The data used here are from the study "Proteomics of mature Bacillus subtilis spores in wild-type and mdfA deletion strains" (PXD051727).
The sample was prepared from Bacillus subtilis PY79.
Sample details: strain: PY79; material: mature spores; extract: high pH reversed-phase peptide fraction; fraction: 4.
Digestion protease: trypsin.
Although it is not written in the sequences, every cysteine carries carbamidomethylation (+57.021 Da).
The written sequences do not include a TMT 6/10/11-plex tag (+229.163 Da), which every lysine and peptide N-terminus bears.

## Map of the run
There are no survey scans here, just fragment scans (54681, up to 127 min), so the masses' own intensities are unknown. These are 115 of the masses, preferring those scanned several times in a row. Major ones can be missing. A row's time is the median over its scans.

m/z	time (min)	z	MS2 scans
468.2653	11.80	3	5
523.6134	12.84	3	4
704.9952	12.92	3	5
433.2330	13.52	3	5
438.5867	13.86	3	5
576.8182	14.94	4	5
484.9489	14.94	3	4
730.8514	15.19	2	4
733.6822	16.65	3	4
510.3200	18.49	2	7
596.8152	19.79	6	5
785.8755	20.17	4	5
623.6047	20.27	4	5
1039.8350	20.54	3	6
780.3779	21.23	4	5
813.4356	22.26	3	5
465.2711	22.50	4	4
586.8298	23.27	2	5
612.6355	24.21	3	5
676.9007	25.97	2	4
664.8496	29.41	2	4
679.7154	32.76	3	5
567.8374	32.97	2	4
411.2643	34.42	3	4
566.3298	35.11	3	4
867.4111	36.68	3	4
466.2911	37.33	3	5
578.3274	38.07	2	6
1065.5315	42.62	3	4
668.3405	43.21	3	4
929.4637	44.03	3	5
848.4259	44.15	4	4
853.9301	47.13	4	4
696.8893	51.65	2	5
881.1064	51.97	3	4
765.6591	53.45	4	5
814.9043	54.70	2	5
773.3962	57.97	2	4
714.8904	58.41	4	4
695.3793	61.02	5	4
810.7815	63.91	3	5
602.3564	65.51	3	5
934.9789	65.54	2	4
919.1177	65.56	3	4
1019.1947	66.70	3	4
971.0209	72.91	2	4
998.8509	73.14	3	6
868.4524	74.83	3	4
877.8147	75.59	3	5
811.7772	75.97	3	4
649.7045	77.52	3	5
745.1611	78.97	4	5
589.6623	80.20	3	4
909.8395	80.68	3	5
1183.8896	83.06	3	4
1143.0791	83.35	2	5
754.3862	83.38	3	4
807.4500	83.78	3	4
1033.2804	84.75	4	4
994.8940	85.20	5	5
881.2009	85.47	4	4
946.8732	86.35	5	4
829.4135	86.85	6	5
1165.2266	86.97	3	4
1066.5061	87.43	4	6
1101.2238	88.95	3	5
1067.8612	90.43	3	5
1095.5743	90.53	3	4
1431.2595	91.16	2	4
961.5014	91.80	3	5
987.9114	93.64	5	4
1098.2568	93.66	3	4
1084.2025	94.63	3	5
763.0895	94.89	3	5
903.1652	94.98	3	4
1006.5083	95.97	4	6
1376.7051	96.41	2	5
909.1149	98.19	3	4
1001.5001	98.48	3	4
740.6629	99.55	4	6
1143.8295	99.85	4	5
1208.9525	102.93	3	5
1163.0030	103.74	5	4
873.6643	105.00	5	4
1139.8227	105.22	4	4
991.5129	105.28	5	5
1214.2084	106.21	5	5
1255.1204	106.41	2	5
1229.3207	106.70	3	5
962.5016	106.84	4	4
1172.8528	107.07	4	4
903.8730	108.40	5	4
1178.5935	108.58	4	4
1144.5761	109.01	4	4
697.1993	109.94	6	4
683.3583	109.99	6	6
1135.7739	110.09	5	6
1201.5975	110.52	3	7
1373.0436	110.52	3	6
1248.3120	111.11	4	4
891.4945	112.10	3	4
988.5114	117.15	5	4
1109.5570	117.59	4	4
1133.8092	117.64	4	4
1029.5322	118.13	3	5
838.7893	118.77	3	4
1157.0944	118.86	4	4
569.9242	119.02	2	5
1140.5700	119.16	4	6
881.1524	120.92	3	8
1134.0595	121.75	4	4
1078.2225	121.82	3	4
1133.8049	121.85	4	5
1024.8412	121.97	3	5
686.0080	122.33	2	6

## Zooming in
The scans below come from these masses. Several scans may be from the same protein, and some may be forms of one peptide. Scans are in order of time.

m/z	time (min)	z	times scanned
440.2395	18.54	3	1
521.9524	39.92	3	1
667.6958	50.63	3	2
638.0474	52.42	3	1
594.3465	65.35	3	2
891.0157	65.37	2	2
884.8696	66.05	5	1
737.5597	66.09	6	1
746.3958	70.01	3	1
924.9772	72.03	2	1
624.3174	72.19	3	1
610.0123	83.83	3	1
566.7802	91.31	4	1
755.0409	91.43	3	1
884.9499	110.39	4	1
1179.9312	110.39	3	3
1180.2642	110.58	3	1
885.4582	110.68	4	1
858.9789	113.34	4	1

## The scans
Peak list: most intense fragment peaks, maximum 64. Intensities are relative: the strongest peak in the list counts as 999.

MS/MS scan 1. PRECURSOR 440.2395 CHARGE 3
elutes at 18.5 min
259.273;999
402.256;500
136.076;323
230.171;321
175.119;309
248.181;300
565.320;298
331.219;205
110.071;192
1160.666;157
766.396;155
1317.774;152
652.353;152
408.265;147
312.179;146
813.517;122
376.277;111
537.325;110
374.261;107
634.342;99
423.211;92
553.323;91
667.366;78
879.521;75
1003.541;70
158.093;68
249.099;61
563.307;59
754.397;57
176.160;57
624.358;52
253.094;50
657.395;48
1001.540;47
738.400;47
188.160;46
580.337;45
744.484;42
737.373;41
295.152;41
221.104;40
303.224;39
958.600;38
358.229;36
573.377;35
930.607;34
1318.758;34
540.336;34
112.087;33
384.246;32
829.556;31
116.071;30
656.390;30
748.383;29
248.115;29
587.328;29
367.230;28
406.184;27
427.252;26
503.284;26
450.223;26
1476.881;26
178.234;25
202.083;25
Leading candidate: TAYSNLQHR (99%)
Protein: Cysteine--tRNA ligase (cysS, Q06752)
Explained peaks:
m/z 402.256: b2
m/z 136.076: imm(Y)
m/z 230.171: whole tag
m/z 175.119: y1
m/z 565.320: b3
m/z 331.219: b1
m/z 110.071: imm(H)
m/z 766.396: b5
m/z 652.353: b4
m/z 312.179: y2
m/z 537.325: a3
m/z 374.261: a2
m/z 634.342: b4-H2O
m/z 423.211: y3-NH3
m/z 553.323: y4
m/z 667.366: y5
m/z 158.093: y1-NH3
m/z 754.397: y6
m/z 624.358: a4
m/z 738.400: a5
m/z 737.373: y6-NH3
m/z 295.152: y2-NH3
m/z 303.224: a1
m/z 112.087: imm(R-NH3)
m/z 384.246: b2-H2O
m/z 748.383: b5-H2O
m/z 202.083: int SN

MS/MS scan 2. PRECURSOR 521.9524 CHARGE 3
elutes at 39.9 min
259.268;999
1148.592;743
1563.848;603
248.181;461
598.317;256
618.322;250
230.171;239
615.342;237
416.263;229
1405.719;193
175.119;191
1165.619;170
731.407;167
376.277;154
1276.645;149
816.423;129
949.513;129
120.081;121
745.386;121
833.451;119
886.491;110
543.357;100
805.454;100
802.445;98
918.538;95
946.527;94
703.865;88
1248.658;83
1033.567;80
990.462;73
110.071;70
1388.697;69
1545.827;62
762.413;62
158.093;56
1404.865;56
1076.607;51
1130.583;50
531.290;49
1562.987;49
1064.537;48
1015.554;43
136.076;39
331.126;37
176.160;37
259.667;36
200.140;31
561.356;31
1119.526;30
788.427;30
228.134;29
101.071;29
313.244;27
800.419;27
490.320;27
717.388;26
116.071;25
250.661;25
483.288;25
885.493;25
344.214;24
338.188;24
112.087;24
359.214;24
Leading candidate: NRDFALSDQIR (99%)
Protein: Cysteine--tRNA ligase (cysS, Q06752)
Explained peaks:
m/z 1148.592: b8
m/z 1563.848: prec
m/z 598.317: b3-NH3
m/z 618.322: y5
m/z 230.171: whole tag
m/z 615.342: b3
m/z 416.263: y3
m/z 175.119: y1
m/z 731.407: y6
m/z 1276.645: b9
m/z 816.423: b5-NH3
m/z 949.513: y8
m/z 120.081: imm(F)
m/z 745.386: b4-NH3
m/z 833.451: b5
m/z 805.454: a5
m/z 802.445: y7
m/z 918.538: a6
m/z 946.527: b6
m/z 1248.658: a9
m/z 1033.567: b7
m/z 762.413: b4
m/z 158.093: y1-NH3
m/z 1130.583: b8-H2O
m/z 531.290: y4
m/z 1064.537: y9
m/z 1015.554: b7-H2O
m/z 331.126: int SDQ
m/z 101.071: imm(Q)
m/z 250.661: b2^2
m/z 483.288: b2-NH3
m/z 344.214: b1
m/z 112.087: imm(R-NH3)

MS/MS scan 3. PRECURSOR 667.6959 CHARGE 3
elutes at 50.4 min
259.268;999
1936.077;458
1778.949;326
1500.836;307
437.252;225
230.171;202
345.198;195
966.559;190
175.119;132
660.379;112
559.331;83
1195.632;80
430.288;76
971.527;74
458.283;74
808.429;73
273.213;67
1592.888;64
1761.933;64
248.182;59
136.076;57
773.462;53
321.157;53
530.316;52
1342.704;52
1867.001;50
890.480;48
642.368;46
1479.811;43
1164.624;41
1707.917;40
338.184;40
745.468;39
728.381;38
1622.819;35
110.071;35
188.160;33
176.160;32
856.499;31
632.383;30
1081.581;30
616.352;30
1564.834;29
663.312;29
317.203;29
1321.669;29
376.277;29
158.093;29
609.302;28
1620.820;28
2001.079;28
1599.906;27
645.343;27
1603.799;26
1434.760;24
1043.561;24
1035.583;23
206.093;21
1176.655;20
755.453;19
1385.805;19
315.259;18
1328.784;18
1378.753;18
Leading candidate: DITTLM(ox)DKGDVYR (99%)
Protein: Adenine phosphoribosyltransferase (apt, O34443)
Explained peaks:
m/z 1500.836: b10-CH4SO
m/z 437.252: y3
m/z 230.171: whole tag
m/z 345.198: b1
m/z 966.559: y6
m/z 175.119: y1
m/z 660.379: b4
m/z 559.331: b3
m/z 430.288: a2
m/z 971.527: b7-CH4SO
m/z 458.283: b2
m/z 1592.888: y12-CH4SO
m/z 136.076: imm(Y)
m/z 773.462: b5
m/z 321.157: y2-NH3
m/z 530.316: int DKG
m/z 642.368: b4-H2O
m/z 1479.811: y11-CH4SO
m/z 1164.624: y8-CH4SO
m/z 338.184: y2
m/z 745.468: a5
m/z 856.499: b6-CH4SO
m/z 632.383: a4
m/z 1081.581: y7
m/z 1564.834: b10
m/z 317.203: a1
m/z 158.093: y1-NH3
m/z 609.302: y5
m/z 2001.079: prec
m/z 1599.906: b11-CH4SO
m/z 645.343: int DKGD
m/z 755.453: b5-H2O
m/z 1385.805: b9-CH4SO
m/z 1328.784: b8-CH4SO
m/z 1378.753: y10-CH4SO

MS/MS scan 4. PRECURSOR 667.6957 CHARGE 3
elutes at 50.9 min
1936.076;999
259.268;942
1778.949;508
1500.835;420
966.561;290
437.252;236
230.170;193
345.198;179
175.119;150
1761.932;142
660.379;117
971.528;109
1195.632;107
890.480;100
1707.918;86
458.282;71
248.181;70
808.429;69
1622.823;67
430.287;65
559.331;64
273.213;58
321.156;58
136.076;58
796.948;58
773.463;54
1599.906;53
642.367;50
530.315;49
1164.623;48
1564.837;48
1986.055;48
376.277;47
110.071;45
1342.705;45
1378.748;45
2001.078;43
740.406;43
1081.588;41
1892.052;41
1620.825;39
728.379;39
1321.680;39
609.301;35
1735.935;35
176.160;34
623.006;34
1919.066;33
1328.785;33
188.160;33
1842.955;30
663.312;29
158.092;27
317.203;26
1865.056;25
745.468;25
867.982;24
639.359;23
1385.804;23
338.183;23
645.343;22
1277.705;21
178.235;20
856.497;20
Same precursor as scan 3. The peaks in common include that scan's b5, b10, y1, y2, y3, y5, y6 and y7.
Leading candidate: DITTLM(ox)DKGDVYR (99%)
Protein: Adenine phosphoribosyltransferase (apt, O34443)
Explained peaks:
m/z 1500.835: b10-CH4SO
m/z 966.561: y6
m/z 437.252: y3
m/z 230.170: whole tag
m/z 345.198: b1
m/z 175.119: y1
m/z 660.379: b4
m/z 971.528: b7-CH4SO
m/z 458.282: b2
m/z 430.287: a2
m/z 559.331: b3
m/z 321.156: y2-NH3
m/z 136.076: imm(Y)
m/z 773.463: b5
m/z 1599.906: b11-CH4SO
m/z 642.367: b4-H2O
m/z 530.315: int DKG
m/z 1164.623: y8-CH4SO
m/z 1564.837: b10
m/z 1378.748: y10-CH4SO
m/z 2001.078: prec
m/z 1081.588: y7
m/z 609.301: y5
m/z 1328.785: b8-CH4SO
m/z 158.092: y1-NH3
m/z 317.203: a1
m/z 745.468: a5
m/z 1385.804: b9-CH4SO
m/z 338.183: y2
m/z 645.343: int DKGD
m/z 1277.705: y9-CH4SO
m/z 856.497: b6-CH4SO

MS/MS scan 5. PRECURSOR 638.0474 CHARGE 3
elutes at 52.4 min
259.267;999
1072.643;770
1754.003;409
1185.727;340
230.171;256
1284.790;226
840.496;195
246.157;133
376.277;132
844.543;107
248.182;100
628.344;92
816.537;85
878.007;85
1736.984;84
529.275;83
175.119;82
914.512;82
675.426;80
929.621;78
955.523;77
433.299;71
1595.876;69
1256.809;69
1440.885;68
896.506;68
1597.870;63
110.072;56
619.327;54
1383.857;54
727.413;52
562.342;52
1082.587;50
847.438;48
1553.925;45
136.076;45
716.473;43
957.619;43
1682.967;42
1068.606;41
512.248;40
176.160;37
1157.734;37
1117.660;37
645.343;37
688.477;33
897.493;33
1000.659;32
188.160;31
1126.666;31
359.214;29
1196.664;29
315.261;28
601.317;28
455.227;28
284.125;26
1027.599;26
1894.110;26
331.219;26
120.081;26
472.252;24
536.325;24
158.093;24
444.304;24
Leading candidate: EKQIDLVVGPEAR (99%)
Protein: Adenine phosphoribosyltransferase (apt, O34443)
Explained peaks:
m/z 1072.643: b5
m/z 1185.727: b6
m/z 230.171: whole tag
m/z 1284.790: b7
m/z 840.496: y8
m/z 246.157: y2
m/z 628.344: y6
m/z 816.537: a3
m/z 529.275: y5
m/z 175.119: y1
m/z 929.621: a4
m/z 955.523: y9
m/z 1256.809: a7
m/z 1440.885: b9
m/z 1383.857: b8
m/z 727.413: y7
m/z 1553.925: y12
m/z 716.473: b2
m/z 957.619: b4
m/z 1068.606: y10
m/z 512.248: y5-NH3
m/z 1157.734: a6
m/z 688.477: a2
m/z 359.214: b1
m/z 1196.664: y11
m/z 455.227: y4-NH3
m/z 284.125: int GPE
m/z 331.219: a1
m/z 472.252: y4
m/z 158.093: y1-NH3

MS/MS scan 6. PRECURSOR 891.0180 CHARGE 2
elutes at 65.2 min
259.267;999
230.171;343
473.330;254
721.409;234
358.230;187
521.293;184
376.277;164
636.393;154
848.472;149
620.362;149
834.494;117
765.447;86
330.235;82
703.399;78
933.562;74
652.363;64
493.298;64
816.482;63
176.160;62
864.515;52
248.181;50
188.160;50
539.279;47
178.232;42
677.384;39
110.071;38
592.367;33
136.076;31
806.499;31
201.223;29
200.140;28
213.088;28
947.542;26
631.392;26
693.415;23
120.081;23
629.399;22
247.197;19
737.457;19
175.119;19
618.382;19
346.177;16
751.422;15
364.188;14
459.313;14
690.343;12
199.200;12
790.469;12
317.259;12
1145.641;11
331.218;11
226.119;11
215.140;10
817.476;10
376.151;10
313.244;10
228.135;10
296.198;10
Leading candidate: QYVTIVPDYPK (99%)
Protein: Adenine phosphoribosyltransferase (apt, O34443)
Explained peaks:
m/z 230.171: whole tag
m/z 473.330: y2
m/z 721.409: b4
m/z 358.230: b1
m/z 521.293: b2
m/z 376.277: y1
m/z 636.393: y3
m/z 848.472: y5
m/z 620.362: b3
m/z 834.494: b5
m/z 330.235: a1
m/z 703.399: b4-H2O
m/z 933.562: b6
m/z 493.298: a2
m/z 816.482: b5-H2O
m/z 592.367: a3
m/z 136.076: imm(Y)
m/z 806.499: a5
m/z 213.088: int PD
m/z 947.542: y6
m/z 693.415: a4
m/z 618.382: y3-H2O
m/z 346.177: int YVT-H2O
m/z 751.422: y4
m/z 364.188: int YVT
m/z 1145.641: b8
m/z 215.140: int TI
m/z 376.151: int PDY

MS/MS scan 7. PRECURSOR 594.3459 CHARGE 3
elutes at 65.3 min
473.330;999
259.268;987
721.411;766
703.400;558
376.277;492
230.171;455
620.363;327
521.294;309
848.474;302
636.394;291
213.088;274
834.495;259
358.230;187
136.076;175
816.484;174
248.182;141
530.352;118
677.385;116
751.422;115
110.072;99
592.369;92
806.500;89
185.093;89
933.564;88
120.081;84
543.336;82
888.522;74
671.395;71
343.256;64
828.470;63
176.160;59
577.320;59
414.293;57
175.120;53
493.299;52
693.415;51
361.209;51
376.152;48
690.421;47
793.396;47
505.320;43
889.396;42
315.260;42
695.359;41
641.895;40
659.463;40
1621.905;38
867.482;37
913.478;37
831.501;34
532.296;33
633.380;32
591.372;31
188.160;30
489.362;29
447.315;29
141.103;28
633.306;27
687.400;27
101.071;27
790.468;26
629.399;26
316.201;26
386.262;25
Same neutral mass as scan 6, at another charge and at about the same time. Recurring here: that scan's b4, b5, b6, y1, y2, y3, y4 and y5.
Leading candidate: QYVTIVPDYPK (99%)
Protein: Adenine phosphoribosyltransferase (apt, O34443)
Explained peaks:
m/z 473.330: y2
m/z 721.411: b4
m/z 703.400: b4-H2O
m/z 376.277: y1
m/z 230.171: whole tag
m/z 620.363: b3
m/z 521.294: b2
m/z 848.474: y5
m/z 636.394: y3
m/z 213.088: int PD
m/z 834.495: b5
m/z 358.230: b1
m/z 136.076: imm(Y)
m/z 816.484: b5-H2O
m/z 751.422: y4
m/z 592.369: a3
m/z 806.500: a5
m/z 185.093: int PD-CO
m/z 933.564: b6
m/z 493.299: a2
m/z 693.415: a4
m/z 376.152: int PDY
m/z 101.071: imm(Q)

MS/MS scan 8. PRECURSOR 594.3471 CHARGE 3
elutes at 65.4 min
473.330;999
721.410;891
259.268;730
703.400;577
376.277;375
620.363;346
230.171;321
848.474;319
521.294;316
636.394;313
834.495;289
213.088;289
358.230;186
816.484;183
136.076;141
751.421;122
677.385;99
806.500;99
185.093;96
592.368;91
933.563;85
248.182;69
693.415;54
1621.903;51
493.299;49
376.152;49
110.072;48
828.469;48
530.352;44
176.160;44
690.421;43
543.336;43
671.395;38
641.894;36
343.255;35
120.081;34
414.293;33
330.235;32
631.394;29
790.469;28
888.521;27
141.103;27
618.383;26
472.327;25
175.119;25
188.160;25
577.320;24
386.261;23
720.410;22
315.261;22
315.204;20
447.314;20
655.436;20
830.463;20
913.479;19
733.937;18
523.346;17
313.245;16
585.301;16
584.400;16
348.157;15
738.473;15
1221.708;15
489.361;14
The same neutral mass as scan 6, in a different charge state and at about the same time. Shared peaks include that scan's b4, b5, b6, y1, y2, y3, y4 and y5.
Leading candidate: QYVTIVPDYPK (99%)
Protein: Adenine phosphoribosyltransferase (apt, O34443)
Explained peaks:
m/z 473.330: y2
m/z 721.410: b4
m/z 703.400: b4-H2O
m/z 376.277: y1
m/z 620.363: b3
m/z 230.171: whole tag
m/z 848.474: y5
m/z 521.294: b2
m/z 636.394: y3
m/z 834.495: b5
m/z 213.088: int PD
m/z 358.230: b1
m/z 816.484: b5-H2O
m/z 136.076: imm(Y)
m/z 751.421: y4
m/z 806.500: a5
m/z 185.093: int PD-CO
m/z 592.368: a3
m/z 933.563: b6
m/z 693.415: a4
m/z 493.299: a2
m/z 376.152: int PDY
m/z 330.235: a1
m/z 618.383: y3-H2O
m/z 830.463: y5-H2O

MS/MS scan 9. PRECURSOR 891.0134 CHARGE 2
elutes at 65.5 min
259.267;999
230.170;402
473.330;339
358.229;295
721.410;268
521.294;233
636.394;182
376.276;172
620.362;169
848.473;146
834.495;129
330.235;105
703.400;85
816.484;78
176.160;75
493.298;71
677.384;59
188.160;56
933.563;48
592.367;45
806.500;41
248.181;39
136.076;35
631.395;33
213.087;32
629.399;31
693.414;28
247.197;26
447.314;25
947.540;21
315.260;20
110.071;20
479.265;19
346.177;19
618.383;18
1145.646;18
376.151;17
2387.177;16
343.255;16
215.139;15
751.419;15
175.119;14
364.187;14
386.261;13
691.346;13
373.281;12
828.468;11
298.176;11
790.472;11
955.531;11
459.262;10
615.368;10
The same neutral mass as scan 7, at another charge and at about the same time. The peaks in common include that scan's b4, b5, b6, y1, y2, y3, y4 and y5.
Leading candidate: QYVTIVPDYPK (99%)
Protein: Adenine phosphoribosyltransferase (apt, O34443)
Explained peaks:
m/z 230.170: whole tag
m/z 473.330: y2
m/z 358.229: b1
m/z 721.410: b4
m/z 521.294: b2
m/z 636.394: y3
m/z 376.276: y1
m/z 620.362: b3
m/z 848.473: y5
m/z 834.495: b5
m/z 330.235: a1
m/z 703.400: b4-H2O
m/z 816.484: b5-H2O
m/z 493.298: a2
m/z 933.563: b6
m/z 592.367: a3
m/z 806.500: a5
m/z 136.076: imm(Y)
m/z 213.087: int PD
m/z 693.414: a4
m/z 947.540: y6
m/z 346.177: int YVT-H2O
m/z 618.383: y3-H2O
m/z 1145.646: b8
m/z 376.151: int PDY
m/z 215.139: int TI
m/z 751.419: y4
m/z 364.187: int YVT

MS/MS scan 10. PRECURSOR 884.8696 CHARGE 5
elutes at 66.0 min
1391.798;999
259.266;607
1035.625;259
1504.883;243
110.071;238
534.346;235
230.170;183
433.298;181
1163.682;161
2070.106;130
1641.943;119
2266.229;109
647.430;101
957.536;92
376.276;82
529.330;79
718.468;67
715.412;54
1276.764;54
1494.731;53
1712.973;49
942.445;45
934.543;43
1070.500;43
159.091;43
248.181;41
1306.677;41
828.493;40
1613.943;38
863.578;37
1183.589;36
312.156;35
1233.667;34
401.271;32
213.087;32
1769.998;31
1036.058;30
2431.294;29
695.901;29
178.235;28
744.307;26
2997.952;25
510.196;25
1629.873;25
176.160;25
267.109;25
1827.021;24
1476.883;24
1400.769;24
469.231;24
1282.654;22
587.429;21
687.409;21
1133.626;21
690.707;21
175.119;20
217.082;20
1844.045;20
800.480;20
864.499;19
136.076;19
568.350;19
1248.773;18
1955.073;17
Leading candidate: KYLGDQIDIHAGGQDLTFPHHENEIAQSEALTGK (99%)
Protein: Cysteine--tRNA ligase (cysS, Q06752)
Explained peaks:
m/z 1391.798: b8
m/z 1035.625: b5
m/z 1504.883: b9
m/z 110.071: imm(H)
m/z 534.346: y3
m/z 230.170: whole tag
m/z 433.298: y2
m/z 1163.682: b6
m/z 2070.106: b15
m/z 1641.943: b10
m/z 2266.229: b17-H2O
m/z 647.430: y4
m/z 376.276: y1
m/z 718.468: y5
m/z 1276.764: b7
m/z 1712.973: b11
m/z 934.543: y7
m/z 1613.943: a10
m/z 863.578: b3
m/z 1769.998: b12
m/z 2431.294: b18
m/z 744.307: int PHHENE
m/z 510.196: int HENE
m/z 267.109: int HE
m/z 1827.021: b13
m/z 1476.883: a9
m/z 587.429: b1
m/z 690.707: b15^3
m/z 217.082: int SE
m/z 136.076: imm(Y)
m/z 1248.773: a7
m/z 1955.073: b14

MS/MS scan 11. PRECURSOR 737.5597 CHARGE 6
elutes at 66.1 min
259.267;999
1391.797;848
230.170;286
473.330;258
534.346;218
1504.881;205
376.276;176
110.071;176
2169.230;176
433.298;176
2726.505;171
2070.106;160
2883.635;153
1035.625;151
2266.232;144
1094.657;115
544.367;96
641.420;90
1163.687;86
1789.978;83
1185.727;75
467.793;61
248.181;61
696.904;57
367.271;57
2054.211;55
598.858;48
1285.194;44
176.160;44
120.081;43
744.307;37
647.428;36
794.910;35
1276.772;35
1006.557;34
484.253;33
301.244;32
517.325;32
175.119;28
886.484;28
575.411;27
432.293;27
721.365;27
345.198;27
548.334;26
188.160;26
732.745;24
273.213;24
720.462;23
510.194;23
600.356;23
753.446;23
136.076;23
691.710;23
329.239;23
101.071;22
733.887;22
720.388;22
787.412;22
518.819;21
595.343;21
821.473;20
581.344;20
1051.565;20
Same neutral mass as scan 10, at another charge and at about the same time. Shared peaks include scan 10's b7, b8, b9, b15, y1, y2, y3 and y4.
Leading candidate: KYLGDQIDIHAGGQDLTFPHHENEIAQSEALTGK (90%)
Protein: Cysteine--tRNA ligase (cysS, Q06752)
Explained peaks:
m/z 1391.797: b8
m/z 230.170: whole tag
m/z 534.346: y3
m/z 1504.881: b9
m/z 376.276: y1
m/z 110.071: imm(H)
m/z 433.298: y2
m/z 2070.106: b15
m/z 1035.625: b5
m/z 2266.232: b17-H2O
m/z 1163.687: b6
m/z 120.081: imm(F)
m/z 744.307: int PHHENE
m/z 647.428: y4
m/z 1276.772: b7
m/z 517.325: y3-NH3
m/z 432.293: b3^2
m/z 510.194: int HENE
m/z 136.076: imm(Y)
m/z 101.071: imm(Q)
m/z 821.473: b10^2

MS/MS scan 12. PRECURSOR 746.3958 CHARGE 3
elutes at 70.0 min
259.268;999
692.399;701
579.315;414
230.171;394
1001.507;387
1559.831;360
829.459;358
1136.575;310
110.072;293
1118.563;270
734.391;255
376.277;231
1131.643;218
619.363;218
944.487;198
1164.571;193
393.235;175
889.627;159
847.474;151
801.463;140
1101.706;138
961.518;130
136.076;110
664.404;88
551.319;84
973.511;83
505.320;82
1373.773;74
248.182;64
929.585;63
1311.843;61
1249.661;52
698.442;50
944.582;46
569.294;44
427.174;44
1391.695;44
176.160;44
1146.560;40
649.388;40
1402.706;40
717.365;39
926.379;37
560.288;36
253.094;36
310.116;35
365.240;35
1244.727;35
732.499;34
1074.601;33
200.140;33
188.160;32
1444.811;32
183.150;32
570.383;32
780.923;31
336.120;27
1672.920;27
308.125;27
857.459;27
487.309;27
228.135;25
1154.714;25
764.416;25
Leading candidate: YWLHNGYINIDNEK (99%)
Protein: Cysteine--tRNA ligase (cysS, Q06752)
Explained peaks:
m/z 692.399: b3
m/z 579.315: b2
m/z 230.171: whole tag
m/z 829.459: b4
m/z 110.072: imm(H)
m/z 734.391: y4
m/z 376.277: y1
m/z 619.363: y3
m/z 944.487: y6-NH3
m/z 393.235: b1
m/z 847.474: y5
m/z 801.463: a4
m/z 961.518: y6
m/z 136.076: imm(Y)
m/z 664.404: a3
m/z 551.319: a2
m/z 505.320: y2
m/z 1391.695: y10-NH3
m/z 1146.560: b7-NH3
m/z 717.365: y4-NH3
m/z 365.240: a1
m/z 1074.601: y7
m/z 200.140: int IN-CO
m/z 487.309: y2-H2O
m/z 228.135: int IN

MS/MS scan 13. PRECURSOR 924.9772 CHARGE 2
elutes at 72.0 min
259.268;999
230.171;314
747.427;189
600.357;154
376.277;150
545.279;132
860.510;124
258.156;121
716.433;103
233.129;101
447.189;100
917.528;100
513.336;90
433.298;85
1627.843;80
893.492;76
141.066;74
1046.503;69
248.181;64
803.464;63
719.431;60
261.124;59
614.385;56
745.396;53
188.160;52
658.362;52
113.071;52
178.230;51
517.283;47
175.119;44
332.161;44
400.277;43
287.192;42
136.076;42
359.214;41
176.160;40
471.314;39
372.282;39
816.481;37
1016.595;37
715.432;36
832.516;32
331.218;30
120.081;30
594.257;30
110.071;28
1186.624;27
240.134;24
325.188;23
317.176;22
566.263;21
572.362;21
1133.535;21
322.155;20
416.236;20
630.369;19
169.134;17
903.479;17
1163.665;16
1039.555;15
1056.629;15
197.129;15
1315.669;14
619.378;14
Leading candidate: EGEISWDSPWGK (99%)
Protein: Cysteine--tRNA ligase (cysS, Q06752)
Explained peaks:
m/z 230.171: whole tag
m/z 376.277: y1
m/z 545.279: b3
m/z 716.433: y4
m/z 433.298: y2
m/z 1046.503: b7
m/z 803.464: y5
m/z 745.396: b5
m/z 658.362: b4
m/z 517.283: a3
m/z 359.214: b1
m/z 331.218: a1
m/z 1133.535: b8
m/z 416.236: b2
m/z 630.369: a4
m/z 619.378: y3
Probable second peptide in the scan: GLAEFIPVQSAADM(ox)R/2 at m/z 925.49, with y1 175.119, y2 322.155, b2 400.277, b3 471.314, b4 600.357, b5 747.427, b6 860.510, b8 1056.629

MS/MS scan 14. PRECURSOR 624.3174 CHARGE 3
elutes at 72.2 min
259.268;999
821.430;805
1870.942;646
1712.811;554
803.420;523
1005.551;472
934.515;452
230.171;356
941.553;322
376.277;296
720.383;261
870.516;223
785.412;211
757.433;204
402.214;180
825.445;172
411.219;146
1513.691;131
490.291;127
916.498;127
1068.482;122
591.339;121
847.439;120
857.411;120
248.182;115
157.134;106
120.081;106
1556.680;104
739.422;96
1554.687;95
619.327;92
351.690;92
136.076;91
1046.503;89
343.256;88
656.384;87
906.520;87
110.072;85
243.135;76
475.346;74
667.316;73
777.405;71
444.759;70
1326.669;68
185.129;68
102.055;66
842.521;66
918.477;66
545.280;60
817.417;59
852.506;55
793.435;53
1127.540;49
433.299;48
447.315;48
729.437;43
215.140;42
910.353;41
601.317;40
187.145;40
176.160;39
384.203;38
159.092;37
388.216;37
Leading candidate: no peptide assigned

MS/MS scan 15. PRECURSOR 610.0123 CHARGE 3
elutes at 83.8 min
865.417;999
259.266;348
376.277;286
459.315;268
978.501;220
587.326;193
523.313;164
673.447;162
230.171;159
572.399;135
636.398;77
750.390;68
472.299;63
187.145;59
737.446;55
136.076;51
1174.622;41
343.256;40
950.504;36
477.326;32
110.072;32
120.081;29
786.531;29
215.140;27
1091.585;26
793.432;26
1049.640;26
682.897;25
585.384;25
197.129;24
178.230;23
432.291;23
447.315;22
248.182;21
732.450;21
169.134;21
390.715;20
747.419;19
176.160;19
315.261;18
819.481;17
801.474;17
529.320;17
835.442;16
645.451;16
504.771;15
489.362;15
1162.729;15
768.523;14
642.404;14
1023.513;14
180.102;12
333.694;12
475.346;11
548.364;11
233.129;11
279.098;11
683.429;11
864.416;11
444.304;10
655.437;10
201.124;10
Leading candidate: LEDYDILTLM(ox)K (99%)
Protein: Adenine phosphoribosyltransferase (apt, O34443)
Explained peaks:
m/z 865.417: b5
m/z 376.277: y1
m/z 459.315: y2-CH4SO
m/z 978.501: b6
m/z 587.326: b3
m/z 523.313: y2
m/z 673.447: y4-CH4SO
m/z 230.171: whole tag
m/z 572.399: y3-CH4SO
m/z 636.398: y3
m/z 750.390: b4
m/z 472.299: b2
m/z 187.145: int LT-CO
m/z 737.446: y4
m/z 136.076: imm(Y)
m/z 1174.622: b8-H2O
m/z 343.256: b1
m/z 950.504: a6
m/z 786.531: y5-CH4SO
m/z 215.140: int LT
m/z 1091.585: b7
m/z 197.129: int LT-H2O
m/z 315.261: a1
m/z 279.098: int DY
m/z 444.304: a2

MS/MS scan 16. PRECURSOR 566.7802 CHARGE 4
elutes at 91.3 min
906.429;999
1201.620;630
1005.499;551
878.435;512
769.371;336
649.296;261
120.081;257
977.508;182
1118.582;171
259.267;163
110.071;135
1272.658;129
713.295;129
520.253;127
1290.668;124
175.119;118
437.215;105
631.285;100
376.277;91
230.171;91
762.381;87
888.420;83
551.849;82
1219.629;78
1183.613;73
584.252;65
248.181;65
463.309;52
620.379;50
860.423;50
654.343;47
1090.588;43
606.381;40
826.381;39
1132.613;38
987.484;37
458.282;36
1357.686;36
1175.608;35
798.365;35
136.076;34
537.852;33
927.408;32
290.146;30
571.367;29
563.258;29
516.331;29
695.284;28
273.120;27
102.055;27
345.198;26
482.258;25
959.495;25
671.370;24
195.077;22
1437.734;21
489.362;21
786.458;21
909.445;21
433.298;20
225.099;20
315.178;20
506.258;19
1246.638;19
Leading candidate: DHTADHVITAFIEM(ox)FDR at M+1 (99%)
Protein: Cysteine--tRNA ligase (cysS, Q06752)
Explained peaks:
m/z 906.429: b6
m/z 1201.620: b9-H2O
m/z 1005.499: b7
m/z 878.435: a6
m/z 769.371: b5
m/z 649.296: y5-CH4SO
m/z 120.081: imm(F)
m/z 977.508: a7
m/z 1118.582: b8
m/z 110.071: imm(H)
m/z 1272.658: b10-H2O
m/z 713.295: y5
m/z 520.253: y4-CH4SO
m/z 1290.668: b10
m/z 175.119: y1
m/z 437.215: y3
m/z 230.171: whole tag
m/z 762.381: y6-CH4SO
m/z 888.420: b6-H2O
m/z 1219.629: b9
m/z 584.252: y4
m/z 654.343: b4
m/z 1090.588: a8
m/z 826.381: y6
m/z 987.484: b15^2
m/z 1357.686: y11
m/z 290.146: y2
m/z 695.284: y5-H2O
m/z 273.120: y2-NH3
m/z 102.055: imm(E)
m/z 345.198: b1
m/z 482.258: b2
m/z 1437.734: b11
m/z 909.445: y7-CH4SO

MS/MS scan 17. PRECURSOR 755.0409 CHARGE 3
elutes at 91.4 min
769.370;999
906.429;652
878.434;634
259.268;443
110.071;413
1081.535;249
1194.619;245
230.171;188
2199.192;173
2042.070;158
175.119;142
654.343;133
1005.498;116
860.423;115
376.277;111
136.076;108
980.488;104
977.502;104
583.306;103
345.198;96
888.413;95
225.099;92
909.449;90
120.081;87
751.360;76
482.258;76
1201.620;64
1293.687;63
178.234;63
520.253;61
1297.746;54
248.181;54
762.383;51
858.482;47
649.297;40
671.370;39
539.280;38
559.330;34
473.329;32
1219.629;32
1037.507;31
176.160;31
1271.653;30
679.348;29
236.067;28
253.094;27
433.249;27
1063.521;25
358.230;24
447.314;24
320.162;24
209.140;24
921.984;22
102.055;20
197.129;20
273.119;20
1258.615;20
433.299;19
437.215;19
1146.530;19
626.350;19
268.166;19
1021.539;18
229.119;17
Leading candidate: DHTADHVITAFIEM(ox)FDR (99%)
Protein: Cysteine--tRNA ligase (cysS, Q06752)
Explained peaks:
m/z 769.370: b5
m/z 906.429: b6
m/z 878.434: a6
m/z 110.071: imm(H)
m/z 1081.535: y9-CH4SO
m/z 1194.619: y10-CH4SO
m/z 230.171: whole tag
m/z 175.119: y1
m/z 654.343: b4
m/z 1005.498: b7
m/z 980.488: y8-CH4SO
m/z 977.502: a7
m/z 583.306: b3
m/z 345.198: b1
m/z 888.413: b6-H2O
m/z 225.099: int DH-CO
m/z 909.449: y7-CH4SO
m/z 120.081: imm(F)
m/z 751.360: b5-H2O
m/z 482.258: b2
m/z 1201.620: b9-H2O
m/z 1293.687: y11-CH4SO
m/z 520.253: y4-CH4SO
m/z 762.383: y6-CH4SO
m/z 649.297: y5-CH4SO
m/z 1219.629: b9
m/z 679.348: y11^2
m/z 253.094: int DH
m/z 320.162: int TAF
m/z 102.055: imm(E)
m/z 273.119: y2-NH3
m/z 1258.615: y10
m/z 437.215: y3
m/z 626.350: a4

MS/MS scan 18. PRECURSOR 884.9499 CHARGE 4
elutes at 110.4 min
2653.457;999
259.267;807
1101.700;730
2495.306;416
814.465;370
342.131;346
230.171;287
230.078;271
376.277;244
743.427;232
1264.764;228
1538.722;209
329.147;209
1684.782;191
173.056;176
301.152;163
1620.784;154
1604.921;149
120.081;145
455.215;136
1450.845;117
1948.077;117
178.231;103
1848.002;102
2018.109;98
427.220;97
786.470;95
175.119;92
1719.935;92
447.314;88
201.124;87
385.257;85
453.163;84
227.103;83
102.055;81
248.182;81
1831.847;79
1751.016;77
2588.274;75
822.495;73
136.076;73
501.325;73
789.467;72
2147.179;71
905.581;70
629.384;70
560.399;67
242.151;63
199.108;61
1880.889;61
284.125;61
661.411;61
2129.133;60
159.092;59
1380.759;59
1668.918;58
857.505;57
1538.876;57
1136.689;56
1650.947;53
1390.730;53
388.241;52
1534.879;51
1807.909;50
Leading candidate: KAFEEEM(ox)DDDFNTANAISVLFDLAK (90%)
Protein: Cysteine--tRNA ligase (cysS, Q06752)
Explained peaks:
m/z 230.171: whole tag
m/z 376.277: y1
m/z 1684.782: b10
m/z 1620.784: b10-CH4SO
m/z 120.081: imm(F)
m/z 447.314: y2
m/z 102.055: imm(E)
m/z 1831.847: b11
m/z 822.495: y5
m/z 560.399: y3
m/z 1390.730: b8-CH4SO

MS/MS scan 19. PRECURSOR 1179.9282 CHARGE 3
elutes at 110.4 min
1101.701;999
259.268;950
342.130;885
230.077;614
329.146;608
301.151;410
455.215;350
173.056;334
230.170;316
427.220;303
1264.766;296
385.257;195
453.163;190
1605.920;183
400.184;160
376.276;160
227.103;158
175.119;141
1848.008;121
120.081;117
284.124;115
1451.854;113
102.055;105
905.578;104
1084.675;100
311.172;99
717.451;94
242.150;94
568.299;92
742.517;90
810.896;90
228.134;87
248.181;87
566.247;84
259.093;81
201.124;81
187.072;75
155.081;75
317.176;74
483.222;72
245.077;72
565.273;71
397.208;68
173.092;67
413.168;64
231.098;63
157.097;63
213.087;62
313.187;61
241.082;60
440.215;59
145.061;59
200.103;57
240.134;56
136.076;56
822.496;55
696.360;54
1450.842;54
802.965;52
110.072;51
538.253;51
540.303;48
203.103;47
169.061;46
Leading candidate: KAFEEEM(ox)DDDFN(deam)TANAISVLFDLAK (25%); else KAFEEEM(ox)DDDFNTAN(deam)AISVLFDLAK (25%); else YGVKFGTGYVIEYTGEVFRNM(ox)TMDER at M+1 (15%); else KAFEEEM(ox)DDDFNTANAISVLFDLAK at M+1 (10%); else another sequence or form (25%)
Protein: Cysteine--tRNA ligase (cysS, Q06752), if the peptide is right
Explained peaks (best match):
m/z 230.170: whole tag
m/z 376.276: y1
m/z 120.081: imm(F)
m/z 102.055: imm(E)
m/z 822.496: y5

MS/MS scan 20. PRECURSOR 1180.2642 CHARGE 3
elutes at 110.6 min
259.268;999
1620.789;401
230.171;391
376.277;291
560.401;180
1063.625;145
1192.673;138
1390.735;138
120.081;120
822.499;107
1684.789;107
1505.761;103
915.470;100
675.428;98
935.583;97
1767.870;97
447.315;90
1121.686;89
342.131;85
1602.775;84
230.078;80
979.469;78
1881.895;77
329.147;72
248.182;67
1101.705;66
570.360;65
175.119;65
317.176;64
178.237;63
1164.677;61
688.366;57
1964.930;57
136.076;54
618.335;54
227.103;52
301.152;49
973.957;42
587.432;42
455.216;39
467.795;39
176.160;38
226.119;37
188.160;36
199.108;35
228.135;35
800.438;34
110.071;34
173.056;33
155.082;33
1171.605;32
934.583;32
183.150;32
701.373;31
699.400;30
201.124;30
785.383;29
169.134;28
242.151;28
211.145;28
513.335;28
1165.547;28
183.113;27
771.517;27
Against scan 18, the neutral mass is about 2.00 Da heavier. Shared peaks include that scan's b10, y1, y2, y3 and y5.
Leading candidate: KAFEEEM(ox)DDDFN(deam)TAN(deam)AISVLFDLAK (55%); else KAFEEEM(ox)DDDFN(deam)TANAISVLFDLAK at M+1 (35%); else KAFEEEM(ox)DDDFNTAN(deam)AISVLFDLAK at M+1 (5%)
The extra dalton could be deamidation or an isotope peak.
Protein: Cysteine--tRNA ligase (cysS, Q06752)
Explained peaks (best match):
m/z 1620.789: b10-CH4SO
m/z 230.171: whole tag
m/z 376.277: y1
m/z 560.401: y3
m/z 1063.625: b5
m/z 1192.673: b6
m/z 1390.735: b8-CH4SO
m/z 120.081: imm(F)
m/z 822.499: y5
m/z 1684.789: b10
m/z 1505.761: b9-CH4SO
m/z 675.428: y4
m/z 935.583: y6
m/z 1767.870: b11-CH4SO
m/z 447.315: y2
m/z 1121.686: y8
m/z 1164.677: a6
m/z 587.432: b1
m/z 467.795: b4^2
m/z 934.583: b4
m/z 785.383: b9^2

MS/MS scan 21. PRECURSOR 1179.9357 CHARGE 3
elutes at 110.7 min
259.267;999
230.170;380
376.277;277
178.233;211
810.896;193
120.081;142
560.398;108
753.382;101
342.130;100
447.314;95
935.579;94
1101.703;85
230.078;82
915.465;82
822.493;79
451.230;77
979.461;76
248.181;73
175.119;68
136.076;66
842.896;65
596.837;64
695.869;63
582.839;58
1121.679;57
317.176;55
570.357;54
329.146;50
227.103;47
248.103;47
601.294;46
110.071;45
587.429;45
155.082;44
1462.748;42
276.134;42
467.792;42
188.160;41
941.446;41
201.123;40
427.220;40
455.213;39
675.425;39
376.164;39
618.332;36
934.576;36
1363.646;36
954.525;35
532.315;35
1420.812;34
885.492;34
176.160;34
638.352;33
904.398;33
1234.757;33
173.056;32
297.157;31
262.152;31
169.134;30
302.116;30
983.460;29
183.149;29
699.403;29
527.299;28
Compared with scan 18, the neutral mass is about 1.01 Da heavier. The peaks in common include that scan's y1, y2, y3 and y5.
Leading candidate: KAFEEEM(ox)DDDFNTAN(deam)AISVLFDLAK (60%); else KAFEEEM(ox)DDDFN(deam)TANAISVLFDLAK (20%); else KAFEEEM(ox)DDDFNTANAISVLFDLAK at M+1 (10%)
The extra dalton could be deamidation or an isotope peak.
Protein: Cysteine--tRNA ligase (cysS, Q06752)
Explained peaks (best match):
m/z 230.170: whole tag
m/z 376.277: y1
m/z 120.081: imm(F)
m/z 560.398: y3
m/z 447.314: y2
m/z 935.579: y6
m/z 822.493: y5
m/z 842.896: b10^2
m/z 596.837: b6^2
m/z 1121.679: y8
m/z 587.429: b1
m/z 467.792: b4^2
m/z 675.425: y4
m/z 934.576: b4
m/z 532.315: b5^2
m/z 1234.757: y9

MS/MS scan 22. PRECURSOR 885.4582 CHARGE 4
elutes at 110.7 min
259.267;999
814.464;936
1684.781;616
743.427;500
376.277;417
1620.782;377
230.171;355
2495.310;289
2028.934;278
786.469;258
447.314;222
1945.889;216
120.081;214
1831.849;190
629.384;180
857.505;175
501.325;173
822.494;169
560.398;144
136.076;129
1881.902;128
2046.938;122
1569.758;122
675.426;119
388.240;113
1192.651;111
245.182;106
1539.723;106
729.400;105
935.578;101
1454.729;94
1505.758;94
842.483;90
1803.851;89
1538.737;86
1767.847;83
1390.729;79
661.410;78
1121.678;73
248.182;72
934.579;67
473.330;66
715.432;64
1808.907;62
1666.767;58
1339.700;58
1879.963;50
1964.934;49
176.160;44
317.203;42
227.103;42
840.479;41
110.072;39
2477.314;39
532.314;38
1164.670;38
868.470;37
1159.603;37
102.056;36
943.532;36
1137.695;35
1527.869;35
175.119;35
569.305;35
Leading candidate: KAFEEEM(ox)DDDFNTANAISVLFDLAK at M+2 (90%); else KAFEEEM(ox)DDDFNTAN(deam)AISVLFDLAK at M+1 (5%)
The extra dalton could be deamidation or an isotope peak.
Protein: Cysteine--tRNA ligase (cysS, Q06752)
Explained peaks (best match):
m/z 1684.781: b10
m/z 376.277: y1
m/z 1620.782: b10-CH4SO
m/z 230.171: whole tag
m/z 2028.934: b13-H2O
m/z 447.314: y2
m/z 1945.889: b12
m/z 120.081: imm(F)
m/z 1831.849: b11
m/z 822.494: y5
m/z 560.398: y3
m/z 1881.902: b12-CH4SO
m/z 2046.938: b13
m/z 1569.758: b9
m/z 675.426: y4
m/z 935.578: y6
m/z 1454.729: b8
m/z 1505.758: b9-CH4SO
m/z 1803.851: a11
m/z 1767.847: b11-CH4SO
m/z 1390.729: b8-CH4SO
m/z 1121.678: y8
m/z 934.579: b4
m/z 1666.767: b10-H2O
m/z 1339.700: b7
m/z 532.314: b5^2
m/z 102.056: imm(E)

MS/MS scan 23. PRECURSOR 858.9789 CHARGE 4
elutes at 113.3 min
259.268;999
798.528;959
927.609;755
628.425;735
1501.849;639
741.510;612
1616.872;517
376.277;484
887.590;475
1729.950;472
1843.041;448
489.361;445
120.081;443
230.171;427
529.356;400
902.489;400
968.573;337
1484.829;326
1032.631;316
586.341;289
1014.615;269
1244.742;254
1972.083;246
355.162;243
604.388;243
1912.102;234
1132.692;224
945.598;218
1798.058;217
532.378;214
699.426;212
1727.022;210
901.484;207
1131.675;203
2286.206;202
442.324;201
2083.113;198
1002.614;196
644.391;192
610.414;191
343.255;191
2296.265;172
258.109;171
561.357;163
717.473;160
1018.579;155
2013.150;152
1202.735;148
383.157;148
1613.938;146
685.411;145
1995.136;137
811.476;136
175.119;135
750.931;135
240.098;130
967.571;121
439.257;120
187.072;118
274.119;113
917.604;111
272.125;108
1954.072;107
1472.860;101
Leading candidate: IVSVLGFSLGEQELLDQEIEDLIEKR at M+2 (80%); else IVSVLGFSLGEQ(deam)ELLDQEIEDLIEKR at M+1 (15%)
The extra dalton could be deamidation or an isotope peak.
Protein: Cysteine--tRNA ligase (cysS, Q06752)
Explained peaks (best match):
m/z 798.528: b6
m/z 628.425: b4
m/z 1501.849: y10
m/z 741.510: b5
m/z 1616.872: y11
m/z 887.590: y5
m/z 1729.950: y12
m/z 1843.041: y13
m/z 120.081: imm(F)
m/z 230.171: whole tag
m/z 529.356: b3
m/z 1484.829: y10-NH3
m/z 1032.631: b8
m/z 1014.615: b8-H2O
m/z 1244.742: y8
m/z 1972.083: y14
m/z 945.598: b7
m/z 532.378: y2
m/z 2286.206: y17
m/z 442.324: b2
m/z 2083.113: y15-NH3
m/z 1002.614: y6
m/z 644.391: y3-NH3
m/z 610.414: b4-H2O
m/z 343.255: b1
m/z 258.109: int EQ
m/z 1202.735: b10
m/z 175.119: y1
m/z 240.098: int EQ-H2O
m/z 187.072: int GE
m/z 917.604: a7
m/z 1954.072: y14-H2O

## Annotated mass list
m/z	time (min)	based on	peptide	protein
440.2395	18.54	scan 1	TAYSNLQHR	cysS
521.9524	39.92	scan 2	NRDFALSDQIR	cysS
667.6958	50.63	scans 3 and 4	DITTLM(ox)DKGDVYR	apt
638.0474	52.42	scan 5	EKQIDLVVGPEAR	apt
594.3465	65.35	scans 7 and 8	QYVTIVPDYPK	apt
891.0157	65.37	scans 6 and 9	QYVTIVPDYPK	apt
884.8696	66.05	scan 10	KYLGDQIDIHAGGQDLTFPHHENEIAQSEALTGK	cysS
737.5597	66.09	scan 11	KYLGDQIDIHAGGQDLTFPHHENEIAQSEALTGK	cysS
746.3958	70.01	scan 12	YWLHNGYINIDNEK	cysS
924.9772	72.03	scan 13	EGEISWDSPWGK	cysS
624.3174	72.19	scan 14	unknown	-
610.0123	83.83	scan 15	LEDYDILTLM(ox)K	apt
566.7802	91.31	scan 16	DHTADHVITAFIEM(ox)FDR at M+1	cysS
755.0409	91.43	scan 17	DHTADHVITAFIEM(ox)FDR	cysS
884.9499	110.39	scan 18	KAFEEEM(ox)DDDFNTANAISVLFDLAK	cysS
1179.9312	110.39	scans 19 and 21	KAFEEEM(ox)DDDFNTAN(deam)AISVLFDLAK (uncertain)	cysS
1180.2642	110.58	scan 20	KAFEEEM(ox)DDDFN(deam)TAN(deam)AISVLFDLAK (uncertain)	cysS
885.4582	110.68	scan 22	KAFEEEM(ox)DDDFNTANAISVLFDLAK at M+2	cysS
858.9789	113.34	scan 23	IVSVLGFSLGEQELLDQEIEDLIEKR at M+2 (uncertain)	cysS

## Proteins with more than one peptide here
- Scans 1, 2, 10, 11, 12, 13, 16, 17, 18, 20, 21, 22 and 23: 8 peptides of Cysteine--tRNA ligase (cysS, Q06752). These scans cover residues 189-200, 215-248, 253-266, 321-329, 352-376, 385-427 and 433-443 of its 466 residues. Scan 19 may belong here too.
- Scans 3, 4, 5, 6, 7, 8, 9 and 15: 4 peptides of Adenine phosphoribosyltransferase (apt, O34443). These scans cover residues 5-15, 22-34, 46-58 and 159-169 of its 170 residues.